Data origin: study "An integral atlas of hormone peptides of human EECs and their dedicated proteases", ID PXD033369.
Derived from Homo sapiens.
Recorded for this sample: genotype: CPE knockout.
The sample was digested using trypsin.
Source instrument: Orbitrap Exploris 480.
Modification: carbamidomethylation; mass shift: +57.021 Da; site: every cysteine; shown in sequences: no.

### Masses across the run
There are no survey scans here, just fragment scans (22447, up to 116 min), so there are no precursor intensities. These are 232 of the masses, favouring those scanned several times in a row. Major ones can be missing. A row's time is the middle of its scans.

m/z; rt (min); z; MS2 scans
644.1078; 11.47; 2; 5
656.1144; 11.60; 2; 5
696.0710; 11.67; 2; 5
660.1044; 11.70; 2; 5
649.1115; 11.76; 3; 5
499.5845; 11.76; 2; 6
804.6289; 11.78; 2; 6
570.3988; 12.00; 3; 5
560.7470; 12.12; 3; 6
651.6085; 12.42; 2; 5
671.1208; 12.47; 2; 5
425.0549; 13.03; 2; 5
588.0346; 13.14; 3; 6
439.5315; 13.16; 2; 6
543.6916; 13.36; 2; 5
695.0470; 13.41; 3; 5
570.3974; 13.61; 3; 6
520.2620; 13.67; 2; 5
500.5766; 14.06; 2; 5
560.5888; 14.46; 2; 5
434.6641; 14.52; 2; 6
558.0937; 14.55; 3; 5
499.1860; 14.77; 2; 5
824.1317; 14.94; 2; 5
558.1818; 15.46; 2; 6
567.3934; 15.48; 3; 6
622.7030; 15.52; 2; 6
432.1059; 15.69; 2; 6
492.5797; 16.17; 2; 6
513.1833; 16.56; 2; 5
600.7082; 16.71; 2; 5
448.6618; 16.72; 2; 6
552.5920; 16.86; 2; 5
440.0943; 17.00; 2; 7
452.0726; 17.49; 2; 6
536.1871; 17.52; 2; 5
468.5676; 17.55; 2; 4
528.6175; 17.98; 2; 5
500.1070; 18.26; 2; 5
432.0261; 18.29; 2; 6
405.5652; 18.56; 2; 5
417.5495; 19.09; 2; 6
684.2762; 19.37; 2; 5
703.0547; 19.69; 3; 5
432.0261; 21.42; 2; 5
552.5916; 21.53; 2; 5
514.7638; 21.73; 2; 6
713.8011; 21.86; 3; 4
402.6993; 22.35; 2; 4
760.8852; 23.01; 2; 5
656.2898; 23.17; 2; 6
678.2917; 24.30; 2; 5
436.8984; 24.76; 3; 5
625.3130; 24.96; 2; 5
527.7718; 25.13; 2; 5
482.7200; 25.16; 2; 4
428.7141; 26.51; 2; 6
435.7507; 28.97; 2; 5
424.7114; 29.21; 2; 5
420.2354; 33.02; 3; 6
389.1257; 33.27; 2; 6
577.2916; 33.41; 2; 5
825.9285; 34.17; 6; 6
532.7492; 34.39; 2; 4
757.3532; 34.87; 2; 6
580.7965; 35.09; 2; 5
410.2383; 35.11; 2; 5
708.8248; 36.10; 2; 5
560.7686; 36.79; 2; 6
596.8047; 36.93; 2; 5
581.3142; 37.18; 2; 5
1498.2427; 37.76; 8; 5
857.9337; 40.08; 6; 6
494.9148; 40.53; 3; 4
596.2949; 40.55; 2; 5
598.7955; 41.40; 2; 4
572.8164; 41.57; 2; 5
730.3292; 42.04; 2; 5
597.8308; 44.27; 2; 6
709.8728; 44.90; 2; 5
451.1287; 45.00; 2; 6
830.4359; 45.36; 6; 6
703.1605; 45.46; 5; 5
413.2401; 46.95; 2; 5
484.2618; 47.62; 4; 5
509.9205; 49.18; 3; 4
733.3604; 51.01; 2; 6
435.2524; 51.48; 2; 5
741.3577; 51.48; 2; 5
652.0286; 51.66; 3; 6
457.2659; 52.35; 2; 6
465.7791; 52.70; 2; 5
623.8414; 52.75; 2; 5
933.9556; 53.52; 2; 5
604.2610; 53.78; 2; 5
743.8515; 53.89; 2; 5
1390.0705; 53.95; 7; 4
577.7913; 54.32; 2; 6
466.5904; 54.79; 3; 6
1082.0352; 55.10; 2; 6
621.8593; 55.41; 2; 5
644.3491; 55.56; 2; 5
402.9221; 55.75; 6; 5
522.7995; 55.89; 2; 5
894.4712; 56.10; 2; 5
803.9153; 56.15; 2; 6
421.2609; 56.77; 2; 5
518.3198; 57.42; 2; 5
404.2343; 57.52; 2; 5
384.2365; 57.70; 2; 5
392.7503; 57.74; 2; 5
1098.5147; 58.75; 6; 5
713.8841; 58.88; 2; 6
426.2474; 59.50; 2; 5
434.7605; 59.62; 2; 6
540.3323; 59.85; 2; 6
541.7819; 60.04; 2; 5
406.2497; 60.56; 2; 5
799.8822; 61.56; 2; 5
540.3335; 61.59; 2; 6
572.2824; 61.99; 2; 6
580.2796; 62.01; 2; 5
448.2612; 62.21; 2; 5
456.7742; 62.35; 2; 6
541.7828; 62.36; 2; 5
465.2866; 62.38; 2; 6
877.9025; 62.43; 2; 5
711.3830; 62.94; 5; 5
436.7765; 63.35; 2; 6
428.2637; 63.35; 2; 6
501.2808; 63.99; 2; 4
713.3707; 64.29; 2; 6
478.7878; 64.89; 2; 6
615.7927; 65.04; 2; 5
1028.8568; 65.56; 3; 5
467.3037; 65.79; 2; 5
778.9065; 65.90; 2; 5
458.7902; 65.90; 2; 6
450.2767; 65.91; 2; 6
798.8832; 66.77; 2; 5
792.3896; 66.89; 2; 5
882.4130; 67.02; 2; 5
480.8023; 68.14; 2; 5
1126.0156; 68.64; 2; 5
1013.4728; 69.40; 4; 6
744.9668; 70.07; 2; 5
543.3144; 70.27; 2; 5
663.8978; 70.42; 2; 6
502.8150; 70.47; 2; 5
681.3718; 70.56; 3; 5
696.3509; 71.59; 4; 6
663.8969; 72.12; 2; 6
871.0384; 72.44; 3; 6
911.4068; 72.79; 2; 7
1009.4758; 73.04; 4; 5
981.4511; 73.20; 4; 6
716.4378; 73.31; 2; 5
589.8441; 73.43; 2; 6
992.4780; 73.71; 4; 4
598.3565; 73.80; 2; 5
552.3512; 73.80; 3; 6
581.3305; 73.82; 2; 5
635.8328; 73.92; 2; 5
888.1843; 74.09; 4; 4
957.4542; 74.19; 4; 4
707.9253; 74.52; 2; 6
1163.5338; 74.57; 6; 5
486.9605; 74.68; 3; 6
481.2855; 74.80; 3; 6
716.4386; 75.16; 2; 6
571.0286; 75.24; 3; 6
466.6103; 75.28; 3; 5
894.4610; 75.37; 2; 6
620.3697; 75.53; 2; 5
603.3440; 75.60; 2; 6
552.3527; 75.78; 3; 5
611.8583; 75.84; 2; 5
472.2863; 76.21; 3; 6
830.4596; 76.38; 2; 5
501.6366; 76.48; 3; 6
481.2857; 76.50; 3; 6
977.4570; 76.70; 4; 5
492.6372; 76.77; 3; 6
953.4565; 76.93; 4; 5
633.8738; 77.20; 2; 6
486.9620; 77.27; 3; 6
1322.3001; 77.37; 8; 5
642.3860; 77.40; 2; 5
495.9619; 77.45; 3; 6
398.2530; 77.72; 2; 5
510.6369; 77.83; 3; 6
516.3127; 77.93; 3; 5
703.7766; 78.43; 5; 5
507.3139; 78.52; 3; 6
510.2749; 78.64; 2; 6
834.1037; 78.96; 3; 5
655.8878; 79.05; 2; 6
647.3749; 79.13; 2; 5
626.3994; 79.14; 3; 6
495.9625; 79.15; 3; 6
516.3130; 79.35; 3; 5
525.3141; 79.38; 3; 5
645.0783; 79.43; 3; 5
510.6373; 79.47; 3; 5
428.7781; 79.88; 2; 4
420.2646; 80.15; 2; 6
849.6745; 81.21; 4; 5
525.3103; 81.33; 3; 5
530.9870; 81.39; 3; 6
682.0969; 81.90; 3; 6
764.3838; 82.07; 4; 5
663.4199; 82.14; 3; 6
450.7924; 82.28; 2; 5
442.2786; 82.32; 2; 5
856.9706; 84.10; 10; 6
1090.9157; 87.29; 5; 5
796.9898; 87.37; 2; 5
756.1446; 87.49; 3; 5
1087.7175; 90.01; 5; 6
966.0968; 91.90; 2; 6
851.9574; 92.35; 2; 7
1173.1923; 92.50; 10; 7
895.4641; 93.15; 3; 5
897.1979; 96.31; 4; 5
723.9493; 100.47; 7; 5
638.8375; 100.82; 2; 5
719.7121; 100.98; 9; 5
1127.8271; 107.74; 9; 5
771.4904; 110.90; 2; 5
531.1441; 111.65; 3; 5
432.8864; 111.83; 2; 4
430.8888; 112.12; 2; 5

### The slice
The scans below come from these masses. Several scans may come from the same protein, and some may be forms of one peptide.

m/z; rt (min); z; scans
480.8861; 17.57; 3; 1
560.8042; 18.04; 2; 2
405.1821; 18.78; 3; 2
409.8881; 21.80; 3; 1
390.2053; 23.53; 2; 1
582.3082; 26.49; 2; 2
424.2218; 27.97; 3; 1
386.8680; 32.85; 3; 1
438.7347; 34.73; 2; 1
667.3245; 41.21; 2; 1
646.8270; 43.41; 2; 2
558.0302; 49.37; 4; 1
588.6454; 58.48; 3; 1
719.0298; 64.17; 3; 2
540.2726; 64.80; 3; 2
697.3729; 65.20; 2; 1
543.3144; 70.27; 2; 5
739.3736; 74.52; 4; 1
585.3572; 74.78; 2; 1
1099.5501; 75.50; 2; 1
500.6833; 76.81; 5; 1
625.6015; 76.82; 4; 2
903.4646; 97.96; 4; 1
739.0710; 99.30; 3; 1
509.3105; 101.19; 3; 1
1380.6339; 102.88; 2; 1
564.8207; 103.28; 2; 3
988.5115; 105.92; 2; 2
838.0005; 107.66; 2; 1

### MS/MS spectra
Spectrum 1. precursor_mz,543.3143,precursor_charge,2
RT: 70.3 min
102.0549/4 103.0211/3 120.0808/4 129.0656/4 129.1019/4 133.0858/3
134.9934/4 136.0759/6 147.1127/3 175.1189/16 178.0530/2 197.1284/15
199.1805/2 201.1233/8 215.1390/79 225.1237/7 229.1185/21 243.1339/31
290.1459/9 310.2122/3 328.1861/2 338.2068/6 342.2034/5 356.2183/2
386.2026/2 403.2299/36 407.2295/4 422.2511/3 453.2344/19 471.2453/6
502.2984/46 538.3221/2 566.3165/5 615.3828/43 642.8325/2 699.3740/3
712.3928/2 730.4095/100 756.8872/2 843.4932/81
Likeliest peptide: EIIDLVLDR
Est. probability: 0.99
Identified fragments:
730.41 → y6
843.49 → y7
215.14 → a2
502.30 → y4
615.38 → y5
403.23 → y3
243.13 → b2
229.12 → int(ID)
453.23 → b4-H2O
175.12 → y1
290.15 → y2
201.12 → int(ID-CO)
225.12 → b2-H2O
338.21 → b3-H2O
471.25 → b4
566.32 → b5-H2O
342.20 → int(IID)
102.05 → a1
422.25 → y7 2+
386.20 → y3-NH3
328.19 → int(DLV)
712.39 → y6-H2O
356.22 → b3

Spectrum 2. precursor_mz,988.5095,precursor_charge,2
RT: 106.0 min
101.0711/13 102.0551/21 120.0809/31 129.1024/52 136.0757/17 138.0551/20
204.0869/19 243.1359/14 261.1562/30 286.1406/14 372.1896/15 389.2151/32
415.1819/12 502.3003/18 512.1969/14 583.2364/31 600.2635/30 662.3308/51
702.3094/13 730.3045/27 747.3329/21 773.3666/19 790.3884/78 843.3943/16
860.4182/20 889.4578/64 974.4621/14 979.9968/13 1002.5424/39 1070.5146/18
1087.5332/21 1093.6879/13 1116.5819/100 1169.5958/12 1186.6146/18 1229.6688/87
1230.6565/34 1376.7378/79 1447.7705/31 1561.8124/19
Likeliest peptide: GDLENAFLNLVQCIQNK
Est. probability: 0.99
Identified fragments:
1116.58 → y9
1229.67 → y10
1376.74 → y11
790.39 → y6
889.46 → y7
129.10 → y1-H2O
662.33 → y5
1002.54 → y8
389.22 → y3
1447.77 → y12
120.08 → imm F
583.24 → b6-NH3
600.26 → b6
261.16 → y2
730.30 → b7-NH3
747.33 → b7
102.06 → imm E
860.42 → b8
773.37 → y6-NH3
1561.81 → y13
1070.51 → b10-NH3
502.30 → y4
1186.61 → b11
843.39 → b8-NH3
372.19 → y3-NH3
286.14 → b3
243.14 → int(LE)
974.46 → b9
512.20 → b5-NH3
980.00 → p-NH3 2+
101.07 → imm Q
1169.60 → b11-NH3
415.18 → b4

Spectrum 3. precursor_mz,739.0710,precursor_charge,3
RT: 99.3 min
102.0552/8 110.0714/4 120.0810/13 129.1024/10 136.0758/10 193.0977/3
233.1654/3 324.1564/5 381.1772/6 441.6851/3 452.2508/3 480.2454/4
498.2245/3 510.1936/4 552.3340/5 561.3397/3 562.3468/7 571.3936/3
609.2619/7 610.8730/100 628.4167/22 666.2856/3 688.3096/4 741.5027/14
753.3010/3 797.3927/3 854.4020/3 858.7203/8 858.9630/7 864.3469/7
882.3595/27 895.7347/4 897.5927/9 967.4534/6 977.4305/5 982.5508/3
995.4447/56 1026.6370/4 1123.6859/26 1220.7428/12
Likeliest peptide: AADHDVGSELPPEGVLGALLRV
Est. probability: 0.99
Identified fragments:
610.87 → y12 2+
995.44 → b10
882.36 → b9
1123.69 → y11
628.42 → y6
741.50 → y7
1220.74 → y12
897.59 → y9
102.06 → imm E
864.35 → b9-H2O
562.35 → y11 2+
609.26 → b6
381.18 → int(PPEG)
967.45 → a10
324.16 → int(PPE)
977.43 → b10-H2O
510.19 → b5
110.07 → imm H
480.25 → int(PPEGV)
688.31 → b14 2+
1026.64 → y10
666.29 → b7
571.39 → y5
498.22 → b10 2+
441.69 → b9 2+

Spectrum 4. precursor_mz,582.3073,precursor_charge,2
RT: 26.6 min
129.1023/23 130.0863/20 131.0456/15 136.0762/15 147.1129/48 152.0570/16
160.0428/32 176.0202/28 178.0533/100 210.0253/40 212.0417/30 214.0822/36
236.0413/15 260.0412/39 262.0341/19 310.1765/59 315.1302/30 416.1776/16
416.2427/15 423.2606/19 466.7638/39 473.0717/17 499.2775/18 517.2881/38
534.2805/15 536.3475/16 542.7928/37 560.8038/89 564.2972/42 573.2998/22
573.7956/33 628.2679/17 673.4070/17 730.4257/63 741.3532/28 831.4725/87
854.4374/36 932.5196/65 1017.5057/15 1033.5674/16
Likeliest peptide: [+43.0058]-STTTGHLIYK
Est. probability: 0.90
Identified fragments:
831.47 → y7
932.52 → y8
730.43 → y6
310.18 → y2
147.11 → y1
466.76 → y8 2+
517.29 → y9 2+
214.08 → b2-H2O
854.44 → b8
573.80 → p-NH3 2+
315.13 → b3-H2O
741.35 → b7
129.10 → y1-H2O
573.30 → p-H2O 2+
130.09 → y1-NH3
423.26 → y3
673.41 → y5
628.27 → b6
536.35 → y4
1033.57 → y9
416.18 → b4-H2O
136.08 → imm Y
416.24 → y7 2+
1017.51 → b9
131.05 → b1

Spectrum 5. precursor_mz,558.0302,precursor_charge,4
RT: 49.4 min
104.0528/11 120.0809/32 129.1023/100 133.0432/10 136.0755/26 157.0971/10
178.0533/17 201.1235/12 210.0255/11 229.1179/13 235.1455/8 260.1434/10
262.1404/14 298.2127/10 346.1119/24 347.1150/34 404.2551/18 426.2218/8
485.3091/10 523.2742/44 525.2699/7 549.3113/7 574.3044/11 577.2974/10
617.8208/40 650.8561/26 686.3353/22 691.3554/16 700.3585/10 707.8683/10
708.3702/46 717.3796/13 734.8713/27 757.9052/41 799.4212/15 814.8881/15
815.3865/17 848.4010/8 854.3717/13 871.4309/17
Likeliest peptide: MKVELCSFSGYKIYPGHGR
Est. probability: 0.99
Identified fragments:
523.27 → y5
617.82 → y11 2+
120.08 → imm F
734.87 → y13 2+
136.08 → imm Y
686.34 → y6
815.39 → y14 2+ isotope
871.43 → y15 2+
691.36 → y12 2+
814.89 → y14 2+
799.42 → y7
262.14 → y5 2+
104.05 → imm M
574.30 → y10 2+
133.04 → imm C(cam)
260.14 → b2
426.22 → y4
848.40 → b7
525.27 → y18 4+

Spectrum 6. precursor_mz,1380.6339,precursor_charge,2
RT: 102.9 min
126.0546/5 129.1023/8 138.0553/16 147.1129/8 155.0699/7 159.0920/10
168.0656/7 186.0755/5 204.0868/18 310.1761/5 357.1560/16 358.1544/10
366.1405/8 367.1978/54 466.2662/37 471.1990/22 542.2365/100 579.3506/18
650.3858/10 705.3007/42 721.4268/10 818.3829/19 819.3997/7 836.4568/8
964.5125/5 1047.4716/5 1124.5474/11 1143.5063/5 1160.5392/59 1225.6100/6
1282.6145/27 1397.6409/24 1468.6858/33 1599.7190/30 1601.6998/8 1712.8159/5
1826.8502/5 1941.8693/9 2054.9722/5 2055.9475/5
Likeliest peptide: none found

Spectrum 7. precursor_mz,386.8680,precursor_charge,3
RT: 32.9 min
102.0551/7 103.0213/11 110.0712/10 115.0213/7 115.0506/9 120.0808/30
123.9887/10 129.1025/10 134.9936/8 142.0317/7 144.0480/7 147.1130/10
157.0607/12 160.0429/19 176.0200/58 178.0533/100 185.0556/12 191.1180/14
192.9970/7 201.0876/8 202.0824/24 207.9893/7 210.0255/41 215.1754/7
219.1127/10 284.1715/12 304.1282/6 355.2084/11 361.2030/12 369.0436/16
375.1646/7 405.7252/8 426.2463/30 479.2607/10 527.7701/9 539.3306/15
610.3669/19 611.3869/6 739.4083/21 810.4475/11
Likeliest peptide: SNFAEALAAHK
Est. probability: 0.99
Identified fragments:
120.08 → imm F
426.25 → y4
202.08 → b2
739.41 → y7
610.37 → y6
539.33 → y5
284.17 → y2
185.06 → b2-NH3
361.20 → y7-H2O 2+
810.45 → y8
355.21 → y3
479.26 → y9 2+
147.11 → y1
110.07 → imm H
129.10 → y1-H2O
527.77 → y10-NH3 2+
405.73 → y8 2+
102.06 → imm E

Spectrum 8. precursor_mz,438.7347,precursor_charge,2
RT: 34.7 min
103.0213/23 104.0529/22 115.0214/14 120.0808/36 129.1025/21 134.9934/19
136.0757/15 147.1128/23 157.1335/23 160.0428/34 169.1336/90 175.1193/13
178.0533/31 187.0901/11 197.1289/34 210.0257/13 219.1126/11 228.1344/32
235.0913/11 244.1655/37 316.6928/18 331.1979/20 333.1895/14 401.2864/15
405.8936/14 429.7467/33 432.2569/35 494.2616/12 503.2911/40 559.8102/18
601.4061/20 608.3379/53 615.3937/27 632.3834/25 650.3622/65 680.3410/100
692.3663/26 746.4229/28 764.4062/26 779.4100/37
Likeliest peptide: PVWYSPK
Est. probability: 0.99
Identified fragments:
680.34 → y5
169.13 → a2
779.41 → y6
244.17 → y2
197.13 → b2
147.11 → y1
129.10 → y1-H2O
331.20 → y3
136.08 → imm Y
494.26 → y4

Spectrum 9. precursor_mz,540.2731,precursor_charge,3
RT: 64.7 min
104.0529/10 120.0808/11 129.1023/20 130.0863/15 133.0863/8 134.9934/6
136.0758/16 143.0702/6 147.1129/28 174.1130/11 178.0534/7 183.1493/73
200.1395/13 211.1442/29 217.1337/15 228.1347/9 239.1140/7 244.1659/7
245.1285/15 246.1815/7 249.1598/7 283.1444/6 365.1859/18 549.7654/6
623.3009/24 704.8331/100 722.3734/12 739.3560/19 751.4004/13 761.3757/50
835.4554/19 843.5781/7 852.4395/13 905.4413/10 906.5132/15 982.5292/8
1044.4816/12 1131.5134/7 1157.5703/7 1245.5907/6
Likeliest peptide: PLYFADRLYDSMK
Est. probability: 0.99
Identified fragments:
704.83 → y11 2+
183.15 → a2
761.38 → y12 2+
211.14 → b2
147.11 → y1
623.30 → y10 2+
129.10 → y1-H2O
365.19 → y3
136.08 → imm Y
130.09 → y1-NH3
120.08 → imm F
104.05 → imm M
1245.59 → y10
549.77 → y9 2+

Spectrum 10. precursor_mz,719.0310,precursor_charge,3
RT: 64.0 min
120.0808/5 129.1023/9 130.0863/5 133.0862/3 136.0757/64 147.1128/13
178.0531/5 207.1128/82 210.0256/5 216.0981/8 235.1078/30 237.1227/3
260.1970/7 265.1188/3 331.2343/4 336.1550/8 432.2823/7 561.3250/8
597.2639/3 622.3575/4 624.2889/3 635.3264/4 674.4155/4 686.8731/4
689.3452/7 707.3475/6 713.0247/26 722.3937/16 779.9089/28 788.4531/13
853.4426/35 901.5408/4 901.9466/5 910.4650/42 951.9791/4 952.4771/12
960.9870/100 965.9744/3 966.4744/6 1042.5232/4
Likeliest peptide: AYTNFDAERDALNIETAIK
Est. probability: 0.99
Identified fragments:
960.99 → y17 2+
207.11 → a2
136.08 → imm Y
910.47 → y16 2+
853.44 → y15 2+
235.11 → b2
779.91 → y14 2+
713.02 → p-H2O 3+
722.39 → y13 2+
147.11 → y1
788.45 → y7
952.48 → y17-NH3 2+
129.10 → y1-H2O
216.10 → int(TN)
561.33 → y5
336.16 → b3
260.20 → y2
432.28 → y4
120.08 → imm F
901.95 → y16-NH3 2+
130.09 → y1-NH3
674.42 → y6
1042.52 → y18 2+
951.98 → y17-H2O 2+
622.36 → y11 2+
331.23 → y3
686.87 → y12 2+
901.54 → y8
597.26 → b5
265.12 → int(YT)
237.12 → int(YT-CO)

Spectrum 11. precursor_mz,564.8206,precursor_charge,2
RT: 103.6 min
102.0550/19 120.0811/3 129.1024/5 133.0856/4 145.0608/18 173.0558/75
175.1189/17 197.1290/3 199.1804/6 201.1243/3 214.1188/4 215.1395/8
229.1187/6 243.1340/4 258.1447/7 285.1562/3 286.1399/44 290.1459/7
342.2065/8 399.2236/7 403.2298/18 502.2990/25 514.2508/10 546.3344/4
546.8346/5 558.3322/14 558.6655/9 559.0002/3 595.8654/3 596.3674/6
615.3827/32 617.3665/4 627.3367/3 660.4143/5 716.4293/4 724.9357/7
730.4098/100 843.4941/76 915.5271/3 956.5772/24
Relative to scan 1, the neutral mass is about 43.01 Da heavier. The peaks in common include scan 1's y1, y2, y3, y4, y5, y6 and y7. Moved by the same mass: scan 1's b2 to 286.14, b3 to 399.22, b4 to 514.25.
Likeliest peptide: [+43.0058]-EIIDLVLDR
Est. probability: 0.90
Identified fragments:
730.41 → y6
843.49 → y7
173.06 → b1
286.14 → b2
615.38 → y5
502.30 → y4
956.58 → y8
102.06 → imm E
145.06 → a1
403.23 → y3
175.12 → y1
514.25 → b4
399.22 → b3
258.14 → a2
290.15 → y2
229.12 → int(ID)
627.34 → b5
201.12 → int(ID-CO)

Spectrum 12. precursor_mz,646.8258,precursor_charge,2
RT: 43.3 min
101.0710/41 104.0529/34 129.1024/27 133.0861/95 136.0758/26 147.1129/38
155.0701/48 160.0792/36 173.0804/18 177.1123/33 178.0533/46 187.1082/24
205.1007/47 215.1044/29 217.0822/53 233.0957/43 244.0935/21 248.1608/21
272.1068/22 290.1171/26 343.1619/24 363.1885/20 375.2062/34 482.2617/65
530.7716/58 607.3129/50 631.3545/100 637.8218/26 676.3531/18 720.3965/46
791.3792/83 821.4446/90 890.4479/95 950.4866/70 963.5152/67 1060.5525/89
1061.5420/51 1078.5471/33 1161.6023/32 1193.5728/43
Likeliest peptide: MTGLVDEAIDTK
Est. probability: 0.99
Identified fragments:
890.45 → y8
1060.55 → y10
791.38 → y7
205.10 → a2
233.10 → b2
147.11 → y1
104.05 → imm M
1161.60 → y11
129.10 → y1-H2O
290.12 → b3
637.82 → p-H2O 2+
272.11 → b3-H2O
248.16 → y2
363.19 → y3
676.35 → y6

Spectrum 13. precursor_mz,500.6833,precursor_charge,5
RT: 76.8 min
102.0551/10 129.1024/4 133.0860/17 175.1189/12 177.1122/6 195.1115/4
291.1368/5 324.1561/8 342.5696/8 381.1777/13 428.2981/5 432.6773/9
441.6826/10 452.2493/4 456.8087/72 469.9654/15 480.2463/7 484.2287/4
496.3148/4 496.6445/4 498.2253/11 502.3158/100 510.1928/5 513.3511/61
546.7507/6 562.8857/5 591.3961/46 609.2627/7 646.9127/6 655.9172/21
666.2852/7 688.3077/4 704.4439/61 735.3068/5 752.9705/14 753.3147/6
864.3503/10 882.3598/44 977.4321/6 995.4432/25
Relative to scan 3, the neutral mass is about 284.19 Da heavier. The peaks in common include that scan's b5, b6, b7, b9, b9 2+, b10, b10 2+ and b14 2+. Moved by the same mass, divided by the ion's charge: scan 3's y11 2+ to 704.44 (y13 2+ here), y12 2+ to 752.97 (y14 2+ here).
Likeliest peptide: AADHDVGSELPPEGVLGALLRVKR
Est. probability: 0.99
Identified fragments:
502.32 → y14 3+
456.81 → y8 2+
704.44 → y13 2+
513.35 → y9 2+
591.40 → y11 2+
882.36 → b9
995.44 → b10
655.92 → y12 2+
469.97 → y13 3+
752.97 → y14 2+
381.18 → int(PPEG)
175.12 → y1
498.23 → b10 2+
441.68 → b9 2+
102.06 → imm E
864.35 → b9-H2O
432.68 → b9-H2O 2+
342.57 → y9 3+
324.16 → int(PPE)
480.25 → int(PPEGV)
609.26 → b6
666.29 → b7
753.31 → b8
977.43 → b10-H2O
546.75 → b11 2+
646.91 → y12-H2O 2+
510.19 → b5
562.89 → y10 2+
735.31 → b8-H2O
428.30 → y7 2+
195.11 → int(PP)
688.31 → b14 2+

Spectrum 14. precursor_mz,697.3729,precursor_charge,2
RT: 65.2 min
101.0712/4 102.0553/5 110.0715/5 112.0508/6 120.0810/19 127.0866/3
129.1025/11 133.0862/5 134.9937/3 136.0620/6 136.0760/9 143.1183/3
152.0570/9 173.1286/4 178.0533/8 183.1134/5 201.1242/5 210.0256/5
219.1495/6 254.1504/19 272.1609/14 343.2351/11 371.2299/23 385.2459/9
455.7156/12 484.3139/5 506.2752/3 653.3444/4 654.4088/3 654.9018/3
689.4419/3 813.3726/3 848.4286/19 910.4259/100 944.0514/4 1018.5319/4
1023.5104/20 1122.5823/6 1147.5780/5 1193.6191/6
Likeliest peptide: VTAVIPCFPYAR
Est. probability: 0.99
Identified fragments:
910.43 → y7
371.23 → b4
1023.51 → y8
120.08 → imm F
254.15 → b3-H2O
272.16 → b3
455.72 → y7 2+
343.24 → a4
136.08 → imm Y
385.25 → int(TAVI)
1193.62 → y10
1122.58 → y9
201.12 → b2
484.31 → b5
183.11 → b2-H2O
173.13 → a2
653.34 → y5
813.37 → y6
506.28 → y4

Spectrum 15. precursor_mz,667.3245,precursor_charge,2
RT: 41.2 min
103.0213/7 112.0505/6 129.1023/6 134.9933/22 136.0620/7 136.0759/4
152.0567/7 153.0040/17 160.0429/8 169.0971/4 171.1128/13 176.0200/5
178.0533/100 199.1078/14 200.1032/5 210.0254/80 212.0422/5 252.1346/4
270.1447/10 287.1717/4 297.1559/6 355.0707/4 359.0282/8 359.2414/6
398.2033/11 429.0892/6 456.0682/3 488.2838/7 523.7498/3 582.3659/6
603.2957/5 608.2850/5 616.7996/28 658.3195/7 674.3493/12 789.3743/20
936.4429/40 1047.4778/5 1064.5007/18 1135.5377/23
Likeliest peptide: TPAQFDADELRA
Est. probability: 0.99
Identified fragments:
936.44 → y8
616.80 → y11 2+
1135.54 → y10
789.37 → y7
1064.50 → y9
199.11 → b2
171.11 → a2
674.35 → y6
398.20 → b4
270.14 → b3
658.32 → p-H2O 2+
488.28 → y4
297.16 → int(PAQ)
359.24 → y3
1047.48 → y9-NH3
200.10 → int(AQ)
608.29 → y11-NH3 2+
252.13 → b3-H2O
169.10 → int(PA)
523.75 → y9-H2O 2+

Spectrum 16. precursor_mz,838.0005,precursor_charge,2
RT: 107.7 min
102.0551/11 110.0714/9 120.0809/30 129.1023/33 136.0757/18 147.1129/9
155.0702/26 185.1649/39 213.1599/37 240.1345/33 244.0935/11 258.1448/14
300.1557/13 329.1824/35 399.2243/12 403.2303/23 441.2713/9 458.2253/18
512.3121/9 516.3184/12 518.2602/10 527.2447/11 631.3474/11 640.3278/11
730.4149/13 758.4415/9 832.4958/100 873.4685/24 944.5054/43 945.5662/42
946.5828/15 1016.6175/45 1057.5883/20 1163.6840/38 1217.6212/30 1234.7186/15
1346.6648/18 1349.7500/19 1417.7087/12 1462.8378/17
Likeliest peptide: LVLDAFALPLTNLFK
Est. probability: 0.99
Identified fragments:
832.50 → y7
1016.62 → y9
185.16 → a2
1163.68 → y10
213.16 → b2
329.18 → int(LTN)
129.10 → y1-H2O
120.08 → imm F
1349.75 → y12
1462.84 → y13
1234.72 → y11
730.41 → b7
300.16 → int(LDA)
399.22 → int(VLDA)
147.11 → y1
512.31 → b5
441.27 → b4

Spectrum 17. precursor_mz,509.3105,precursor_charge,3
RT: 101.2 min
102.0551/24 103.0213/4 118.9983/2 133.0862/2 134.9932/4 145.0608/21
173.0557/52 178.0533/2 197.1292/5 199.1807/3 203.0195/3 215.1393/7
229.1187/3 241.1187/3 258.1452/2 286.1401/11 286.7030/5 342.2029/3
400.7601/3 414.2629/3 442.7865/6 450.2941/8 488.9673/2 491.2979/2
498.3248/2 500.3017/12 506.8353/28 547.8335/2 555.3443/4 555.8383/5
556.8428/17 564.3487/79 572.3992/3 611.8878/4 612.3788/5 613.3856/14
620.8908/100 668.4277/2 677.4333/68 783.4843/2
Compared with scan 11, the neutral mass is about 397.28 Da heavier. Shared peaks include that scan's b1 and b2. Moved by the same mass: scan 11's y1 to 572.40 (y4 here).
Likeliest peptide: [+43.0058]-EIIDLVLDRIRK
Est. probability: 0.90
Identified fragments:
620.89 → y10 2+
564.35 → y9 2+
677.43 → y11 2+
173.06 → b1
506.84 → y8 2+
102.06 → imm E
145.06 → a1
286.14 → b2
450.29 → y7 2+
555.84 → y9-NH3 2+
286.70 → y4 2+
612.38 → y10-NH3 2+
611.89 → y10-H2O 2+
555.34 → y9-H2O 2+
414.26 → y10 3+
229.12 → int(ID)
400.76 → y6 2+
572.40 → y4
342.20 → int(IID)
668.43 → y11-H2O 2+
783.48 → y6-NH3
258.15 → a2
498.32 → y8-NH3 2+

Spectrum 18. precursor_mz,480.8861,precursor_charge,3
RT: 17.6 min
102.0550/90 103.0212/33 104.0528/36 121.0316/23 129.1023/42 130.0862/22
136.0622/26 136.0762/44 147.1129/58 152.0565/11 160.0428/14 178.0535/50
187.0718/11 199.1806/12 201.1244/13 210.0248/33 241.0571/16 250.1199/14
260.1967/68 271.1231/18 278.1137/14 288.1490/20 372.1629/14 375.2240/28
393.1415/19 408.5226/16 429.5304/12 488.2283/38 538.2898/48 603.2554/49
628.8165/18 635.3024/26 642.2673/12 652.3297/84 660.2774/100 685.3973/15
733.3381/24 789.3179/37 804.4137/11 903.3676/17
Likeliest peptide: MRAEDGENYDIK
Est. probability: 0.99
Identified fragments:
660.28 → b6
102.06 → imm E
652.33 → y5
260.20 → y2
147.11 → y1
603.26 → b5
538.29 → y4
136.08 → imm Y
129.10 → y1-H2O
488.23 → b4
789.32 → b7
104.05 → imm M
375.22 → y3
635.30 → y5-NH3
130.09 → y1-NH3
288.15 → b2
393.14 → int(NYD)
271.12 → b2-NH3
903.37 → b8
278.11 → int(NY)
250.12 → int(NY-CO)
642.27 → b6-H2O
187.07 → int(GE)

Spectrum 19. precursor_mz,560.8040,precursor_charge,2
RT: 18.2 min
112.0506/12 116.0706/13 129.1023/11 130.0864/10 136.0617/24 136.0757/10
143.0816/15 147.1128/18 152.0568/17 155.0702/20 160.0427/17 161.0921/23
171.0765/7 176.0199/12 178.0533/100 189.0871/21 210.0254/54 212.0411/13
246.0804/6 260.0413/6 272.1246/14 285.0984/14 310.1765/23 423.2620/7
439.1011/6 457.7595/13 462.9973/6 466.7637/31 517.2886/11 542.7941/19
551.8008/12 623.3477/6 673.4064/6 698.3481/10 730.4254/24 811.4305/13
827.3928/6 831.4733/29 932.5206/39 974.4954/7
Against scan 4, this peptide measures about 43.01 Da lighter. Recurring here: that scan's y2, y3, y5, y6, y7, y8, y8 2+ and y9 2+. Shifted by that mass: that scan's b7 to 698.35, b8 to 811.43, b9 to 974.50.
Likeliest peptide: STTTGHLIYK
Est. probability: 0.99
Identified fragments:
932.52 → y8
466.76 → y8 2+
831.47 → y7
730.43 → y6
310.18 → y2
161.09 → a2
189.09 → b2
147.11 → y1
272.12 → b3-H2O
457.76 → y8-H2O 2+
811.43 → b8
551.80 → p-H2O 2+
517.29 → y9 2+
129.10 → y1-H2O
136.08 → imm Y
698.35 → b7
130.09 → y1-NH3
171.08 → b2-H2O
974.50 → b9
423.26 → y3
673.41 → y5

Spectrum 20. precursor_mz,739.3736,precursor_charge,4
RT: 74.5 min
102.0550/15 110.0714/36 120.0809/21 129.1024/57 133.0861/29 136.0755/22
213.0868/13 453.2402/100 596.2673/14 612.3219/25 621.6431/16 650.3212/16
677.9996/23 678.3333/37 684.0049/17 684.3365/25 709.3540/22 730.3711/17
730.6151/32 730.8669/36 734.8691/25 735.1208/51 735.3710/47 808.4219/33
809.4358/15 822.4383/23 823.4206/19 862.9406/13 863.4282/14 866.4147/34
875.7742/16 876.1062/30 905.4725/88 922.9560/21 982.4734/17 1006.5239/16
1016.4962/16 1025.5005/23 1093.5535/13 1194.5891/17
Likeliest peptide: [+42.0106]-STVHEILCKLSLEGDHSTPPSAYGSVK
Est. probability: 0.90
Identified fragments:
453.24 → y9 2+
905.47 → y9
129.10 → y1-H2O
735.12 → p-NH3 4+
735.37 → p-NH3 4+ isotope
110.07 → imm H
866.41 → y17 2+
808.42 → y8
876.11 → y24 3+ isotope
684.34 → b18 3+ isotope
734.87 → p-H2O 4+
612.32 → b10 2+
822.44 → b7
1025.50 → b18 2+
709.35 → b6
136.08 → imm Y
922.96 → y18 2+
982.47 → b8
684.00 → b18 3+
1016.50 → b18-H2O 2+
1006.52 → y10
875.77 → y24 3+
650.32 → b17 3+
102.06 → a1
596.27 → b5
1093.55 → y11
213.09 → b2-H2O
862.94 → b15 2+

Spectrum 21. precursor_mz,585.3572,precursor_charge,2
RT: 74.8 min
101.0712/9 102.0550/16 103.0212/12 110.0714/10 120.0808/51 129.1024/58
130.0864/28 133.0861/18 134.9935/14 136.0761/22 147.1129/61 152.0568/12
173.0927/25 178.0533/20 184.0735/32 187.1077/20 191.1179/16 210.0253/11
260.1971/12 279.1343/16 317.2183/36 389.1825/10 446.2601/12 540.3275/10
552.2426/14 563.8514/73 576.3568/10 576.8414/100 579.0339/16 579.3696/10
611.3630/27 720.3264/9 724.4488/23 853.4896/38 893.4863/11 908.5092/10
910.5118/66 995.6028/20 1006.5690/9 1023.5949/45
Likeliest peptide: [+43.0058]-RVLQALEGLK
Est. probability: 0.65
Identified fragments:
576.84 → p-NH3 2+
910.51 → b8
147.11 → y1
129.10 → y1-H2O
1023.59 → b9
853.49 → b7
317.22 → y3
130.09 → y1-NH3
611.36 → b5
724.45 → b6
995.60 → a9
102.06 → imm E
260.20 → y2
446.26 → y4
893.49 → b8-NH3
540.33 → b4
101.07 → imm Q
1006.57 → b9-NH3

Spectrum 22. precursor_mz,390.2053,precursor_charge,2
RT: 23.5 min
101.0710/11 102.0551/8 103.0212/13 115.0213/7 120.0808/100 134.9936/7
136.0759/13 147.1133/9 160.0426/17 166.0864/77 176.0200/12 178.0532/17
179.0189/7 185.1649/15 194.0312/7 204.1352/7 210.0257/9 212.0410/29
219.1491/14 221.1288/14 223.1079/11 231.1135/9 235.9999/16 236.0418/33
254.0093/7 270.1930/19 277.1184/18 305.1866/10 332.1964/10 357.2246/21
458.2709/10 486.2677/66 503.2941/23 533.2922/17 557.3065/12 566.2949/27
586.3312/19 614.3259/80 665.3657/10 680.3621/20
Likeliest peptide: IRTDAGF
Est. probability: 0.90
Identified fragments:
120.08 → imm F
614.33 → b6
166.09 → y1
486.27 → b4
586.33 → a6
270.19 → b2
557.31 → b5
223.11 → y2
458.27 → a4

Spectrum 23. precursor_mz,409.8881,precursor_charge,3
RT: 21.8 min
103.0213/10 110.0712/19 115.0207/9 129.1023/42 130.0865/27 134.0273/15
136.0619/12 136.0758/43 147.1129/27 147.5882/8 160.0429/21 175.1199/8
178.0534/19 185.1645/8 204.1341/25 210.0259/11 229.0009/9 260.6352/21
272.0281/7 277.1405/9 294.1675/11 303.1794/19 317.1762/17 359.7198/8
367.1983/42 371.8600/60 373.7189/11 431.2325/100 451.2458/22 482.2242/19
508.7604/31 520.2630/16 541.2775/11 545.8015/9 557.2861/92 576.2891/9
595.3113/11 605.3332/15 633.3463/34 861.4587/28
Likeliest peptide: HRPELIDYGK
Est. probability: 0.99
Identified fragments:
431.23 → b7 2+
136.08 → imm Y
367.20 → y3
129.10 → y1-H2O
633.35 → b5
861.46 → b7
130.09 → y1-NH3
147.11 → y1
204.13 → y2
260.64 → b4 2+
110.07 → imm H
482.22 → y4
317.18 → b5 2+
520.26 → b4
541.28 → b9 2+
294.17 → b2
595.31 → y5
373.72 → b6 2+
545.80 → y9 2+
277.14 → b2-NH3
147.59 → b2 2+

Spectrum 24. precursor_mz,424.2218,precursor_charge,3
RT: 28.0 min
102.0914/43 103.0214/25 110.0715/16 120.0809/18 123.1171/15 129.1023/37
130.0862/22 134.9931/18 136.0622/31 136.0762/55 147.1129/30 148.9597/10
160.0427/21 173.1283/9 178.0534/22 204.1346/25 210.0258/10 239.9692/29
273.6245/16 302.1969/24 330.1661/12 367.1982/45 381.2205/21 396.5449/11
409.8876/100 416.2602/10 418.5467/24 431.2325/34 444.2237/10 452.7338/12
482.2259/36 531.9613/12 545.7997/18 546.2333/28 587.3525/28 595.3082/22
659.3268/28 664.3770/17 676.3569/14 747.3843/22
Compared with scan 23, this peptide measures about 43.00 Da heavier. The peaks in common include scan 23's y1, y2, y3, y4, y5 and y9 2+. Moved by the same mass, divided by the ion's charge: that scan's b5 to 676.36, b7 2+ to 452.73.
Likeliest peptide: [+43.0058]-HRPELIDYGK
Est. probability: 0.65
Identified fragments:
136.08 → imm Y
367.20 → y3
129.10 → y1-H2O
482.23 → y4
147.11 → y1
659.33 → b5-NH3
204.13 → y2
418.55 → p-NH3 3+
130.09 → y1-NH3
595.31 → y5
545.80 → y9 2+
273.62 → b4-NH3 2+
110.07 → imm H
676.36 → b5
452.73 → b7 2+
330.17 → b5-NH3 2+
444.22 → b7-NH3 2+

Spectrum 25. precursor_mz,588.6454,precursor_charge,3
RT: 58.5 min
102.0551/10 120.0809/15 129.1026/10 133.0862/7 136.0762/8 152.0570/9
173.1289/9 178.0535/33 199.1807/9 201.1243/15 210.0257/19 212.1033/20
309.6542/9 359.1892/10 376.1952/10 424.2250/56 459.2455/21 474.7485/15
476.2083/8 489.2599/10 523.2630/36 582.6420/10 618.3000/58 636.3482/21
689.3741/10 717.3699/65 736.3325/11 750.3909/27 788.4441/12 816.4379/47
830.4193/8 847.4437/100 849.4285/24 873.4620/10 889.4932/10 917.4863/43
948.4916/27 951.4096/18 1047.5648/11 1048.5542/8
Likeliest peptide: RGFQEVVTPNIFNSR
Est. probability: 0.99
Identified fragments:
847.44 → y7
717.37 → b6
618.30 → b5
424.23 → y7 2+
816.44 → b7
917.49 → b8
523.26 → y4
750.39 → y6
948.49 → y8
459.25 → b8 2+
636.35 → y5
212.10 → int(PN)
474.75 → y8 2+
201.12 → int(VT)
120.08 → imm F
788.44 → a7
1047.56 → y9
359.19 → b6 2+
102.06 → imm E
582.64 → p-H2O 3+
489.26 → b4
689.37 → a6
889.49 → a8
376.20 → y3
309.65 → b5 2+
173.13 → int(VT-CO)
830.42 → y7-NH3

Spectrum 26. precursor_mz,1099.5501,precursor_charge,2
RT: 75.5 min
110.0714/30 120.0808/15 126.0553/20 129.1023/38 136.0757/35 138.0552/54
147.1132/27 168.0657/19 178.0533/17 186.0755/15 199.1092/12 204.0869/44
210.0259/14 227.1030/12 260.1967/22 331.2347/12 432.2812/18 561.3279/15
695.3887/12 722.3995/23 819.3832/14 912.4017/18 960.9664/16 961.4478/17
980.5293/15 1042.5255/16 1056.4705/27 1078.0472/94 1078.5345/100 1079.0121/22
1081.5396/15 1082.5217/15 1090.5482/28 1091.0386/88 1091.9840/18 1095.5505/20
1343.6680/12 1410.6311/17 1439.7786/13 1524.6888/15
Compared with scan 10, the neutral mass is about 43.01 Da heavier. The peaks in common include that scan's y1, y2, y3, y4, y5, y13 2+ and y18 2+.
Likeliest peptide: [+43.0058]-AYTNFDAERDALNIETAIK
Est. probability: 0.80
Identified fragments:
1091.04 → p-NH3 2+
129.10 → y1-H2O
136.08 → imm Y
1090.55 → p-H2O 2+
147.11 → y1
722.40 → y13 2+
260.20 → y2
432.28 → y4
1410.63 → b12
961.45 → b17-NH3 2+
1042.53 → y18 2+
561.33 → y5
1524.69 → b13
120.08 → imm F
819.38 → b14 2+
331.23 → y3

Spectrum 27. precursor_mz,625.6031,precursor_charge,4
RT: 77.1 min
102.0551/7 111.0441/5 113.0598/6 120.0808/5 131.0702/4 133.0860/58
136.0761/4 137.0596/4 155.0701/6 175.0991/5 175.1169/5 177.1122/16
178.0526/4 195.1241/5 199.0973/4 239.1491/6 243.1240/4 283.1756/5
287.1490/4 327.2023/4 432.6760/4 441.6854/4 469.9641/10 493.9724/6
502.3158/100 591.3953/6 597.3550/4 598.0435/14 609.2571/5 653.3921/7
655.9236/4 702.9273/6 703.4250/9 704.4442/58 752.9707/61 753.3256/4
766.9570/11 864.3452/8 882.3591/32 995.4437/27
Same neutral mass as scan 13, at another charge and at about the same time. Shared peaks include scan 13's b10, y1, y11 2+, y12 2+, y13 2+, y13 3+, y14 2+ and y14 3+.
Likeliest peptide: AADHDVGSELPPEGVLGALLRVKR
Est. probability: 0.90
Identified fragments:
502.32 → y14 3+
752.97 → y14 2+
704.44 → y13 2+
882.36 → b9
995.44 → b10
469.96 → y13 3+
864.35 → b9-H2O
102.06 → imm E
591.40 → y11 2+
609.26 → b6
175.12 → y1
441.69 → b9 2+
432.68 → b9-H2O 2+
655.92 → y12 2+
753.33 → b8
327.20 → int(GVLG)

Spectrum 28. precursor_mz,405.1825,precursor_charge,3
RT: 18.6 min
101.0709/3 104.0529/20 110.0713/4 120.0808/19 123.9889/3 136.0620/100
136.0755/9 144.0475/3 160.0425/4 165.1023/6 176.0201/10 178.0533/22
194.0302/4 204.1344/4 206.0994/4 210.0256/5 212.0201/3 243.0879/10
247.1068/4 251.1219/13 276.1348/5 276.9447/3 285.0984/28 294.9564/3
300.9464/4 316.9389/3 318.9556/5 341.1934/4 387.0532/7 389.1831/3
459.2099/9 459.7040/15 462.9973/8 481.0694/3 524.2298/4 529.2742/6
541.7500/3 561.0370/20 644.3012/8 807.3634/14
Likeliest peptide: MFQYDSTHGK
Est. probability: 0.99
Identified fragments:
104.05 → imm M
120.08 → imm F
459.70 → y8-NH3 2+
807.36 → y7
251.12 → a2
136.08 → imm Y
459.21 → y8-H2O 2+
644.30 → y6
529.27 → y5
204.13 → y2
341.19 → y3
110.07 → imm H
541.75 → y9 2+
101.07 → imm Q

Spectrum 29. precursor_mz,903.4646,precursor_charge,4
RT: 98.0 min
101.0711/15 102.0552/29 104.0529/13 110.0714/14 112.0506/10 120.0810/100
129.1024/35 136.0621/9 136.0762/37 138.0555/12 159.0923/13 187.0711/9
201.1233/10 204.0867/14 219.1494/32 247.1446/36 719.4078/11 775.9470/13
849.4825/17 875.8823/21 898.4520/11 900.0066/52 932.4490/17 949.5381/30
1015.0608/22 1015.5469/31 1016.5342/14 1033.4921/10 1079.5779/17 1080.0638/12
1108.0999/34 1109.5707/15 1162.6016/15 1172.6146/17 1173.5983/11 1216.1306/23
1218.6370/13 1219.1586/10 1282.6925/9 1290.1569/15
Likeliest peptide: VFIEGADAETFSEGEMVTFINWGNLNITKIHK
Est. probability: 0.90
Identified fragments:
120.08 → imm F
900.01 → y15 2+
247.14 → b2
129.10 → y1-H2O
1108.10 → y19 2+
219.15 → a2
949.54 → y16 2+
102.06 → imm E
1216.13 → y21 2+
1015.06 → y17 2+
849.48 → y14 2+
932.45 → b9
1172.61 → y20 2+
1079.58 → y18 2+
110.07 → imm H
775.95 → y13 2+
159.09 → imm W
104.05 → imm M
719.41 → y12 2+
1033.49 → b10
201.12 → int(VT)
187.07 → int(EG)

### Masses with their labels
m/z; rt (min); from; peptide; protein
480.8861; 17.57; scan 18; MRAEDGENYDIK; TBCA
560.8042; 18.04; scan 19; STTTGHLIYK; EEF1A1 (or a close relative)
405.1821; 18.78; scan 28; MFQYDSTHGK; GAPDH
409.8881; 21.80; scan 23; HRPELIDYGK; ACTN1
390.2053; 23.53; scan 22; IRTDAGF; VCL
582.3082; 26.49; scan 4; [+43.0058]-STTTGHLIYK; EEF1A1 (or a close relative)
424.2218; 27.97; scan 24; [+43.0058]-HRPELIDYGK (uncertain); ACTN1, if the peptide is right
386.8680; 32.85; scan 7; SNFAEALAAHK; P4HB
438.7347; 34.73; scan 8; PVWYSPK; EPRS1
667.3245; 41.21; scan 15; TPAQFDADELRA; ANXA1
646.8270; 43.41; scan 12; MTGLVDEAIDTK; VCL
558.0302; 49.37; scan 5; MKVELCSFSGYKIYPGHGR; RPL24
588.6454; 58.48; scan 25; RGFQEVVTPNIFNSR; TARS1
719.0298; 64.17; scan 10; AYTNFDAERDALNIETAIK; ANXA2 (or a close relative)
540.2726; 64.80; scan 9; PLYFADRLYDSMK; ANXA2
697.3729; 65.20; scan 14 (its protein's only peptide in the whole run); VTAVIPCFPYAR; PRPS1 (or a close relative) (rests on one peptide)
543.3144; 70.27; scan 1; EIIDLVLDR; TUBA1B (or a close relative)
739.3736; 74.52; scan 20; [+42.0106]-STVHEILCKLSLEGDHSTPPSAYGSVK; ANXA2 (or a close relative)
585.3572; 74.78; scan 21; [+43.0058]-RVLQALEGLK (uncertain); RPS19, if the peptide is right
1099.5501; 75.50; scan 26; [+43.0058]-AYTNFDAERDALNIETAIK (uncertain); ANXA2 (or a close relative), if the peptide is right
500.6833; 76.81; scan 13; AADHDVGSELPPEGVLGALLRVKR; PCSK1N
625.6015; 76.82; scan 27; AADHDVGSELPPEGVLGALLRVKR; PCSK1N
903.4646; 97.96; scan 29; VFIEGADAETFSEGEMVTFINWGNLNITKIHK; EPRS1
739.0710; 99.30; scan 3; AADHDVGSELPPEGVLGALLRV; PCSK1N
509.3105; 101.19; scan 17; [+43.0058]-EIIDLVLDRIRK; TUBA1B (or a close relative)
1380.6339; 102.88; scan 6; unknown; -
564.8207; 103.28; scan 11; [+43.0058]-EIIDLVLDR; TUBA1B (or a close relative)
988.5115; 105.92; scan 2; GDLENAFLNLVQCIQNK; ANXA2
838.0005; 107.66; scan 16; LVLDAFALPLTNLFK; CSE1L

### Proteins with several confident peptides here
- Scans 1, 11 and 17: 2 peptides of Tubulin alpha-1B chain (TUBA1B, P68363). These scans cover residues 113-124 of its 451 residues. Each could also come from a close relative.
- Scans 2, 9, 10 and 20: 4 peptides of Annexin A2 (ANXA2, P07355). These scans cover residues 2-47 and 250-279 of its 339 residues. 2 of the peptides could also come from a close relative. Scan 26 may belong here too.
- Scans 3, 13 and 27: 2 peptides of ProSAAS (PCSK1N, Q9UHG2). These scans cover residues 221-244 of its 260 residues.
- Scans 8 and 29: 2 peptides of Bifunctional glutamate/proline--tRNA ligase (EPRS1, P07814). These scans cover residues 543-581 of its 1512 residues.
- Scans 12 and 22: 2 peptides of Vinculin (VCL, P18206). These scans cover residues 709-720 and 1116-1122 of its 1134 residues.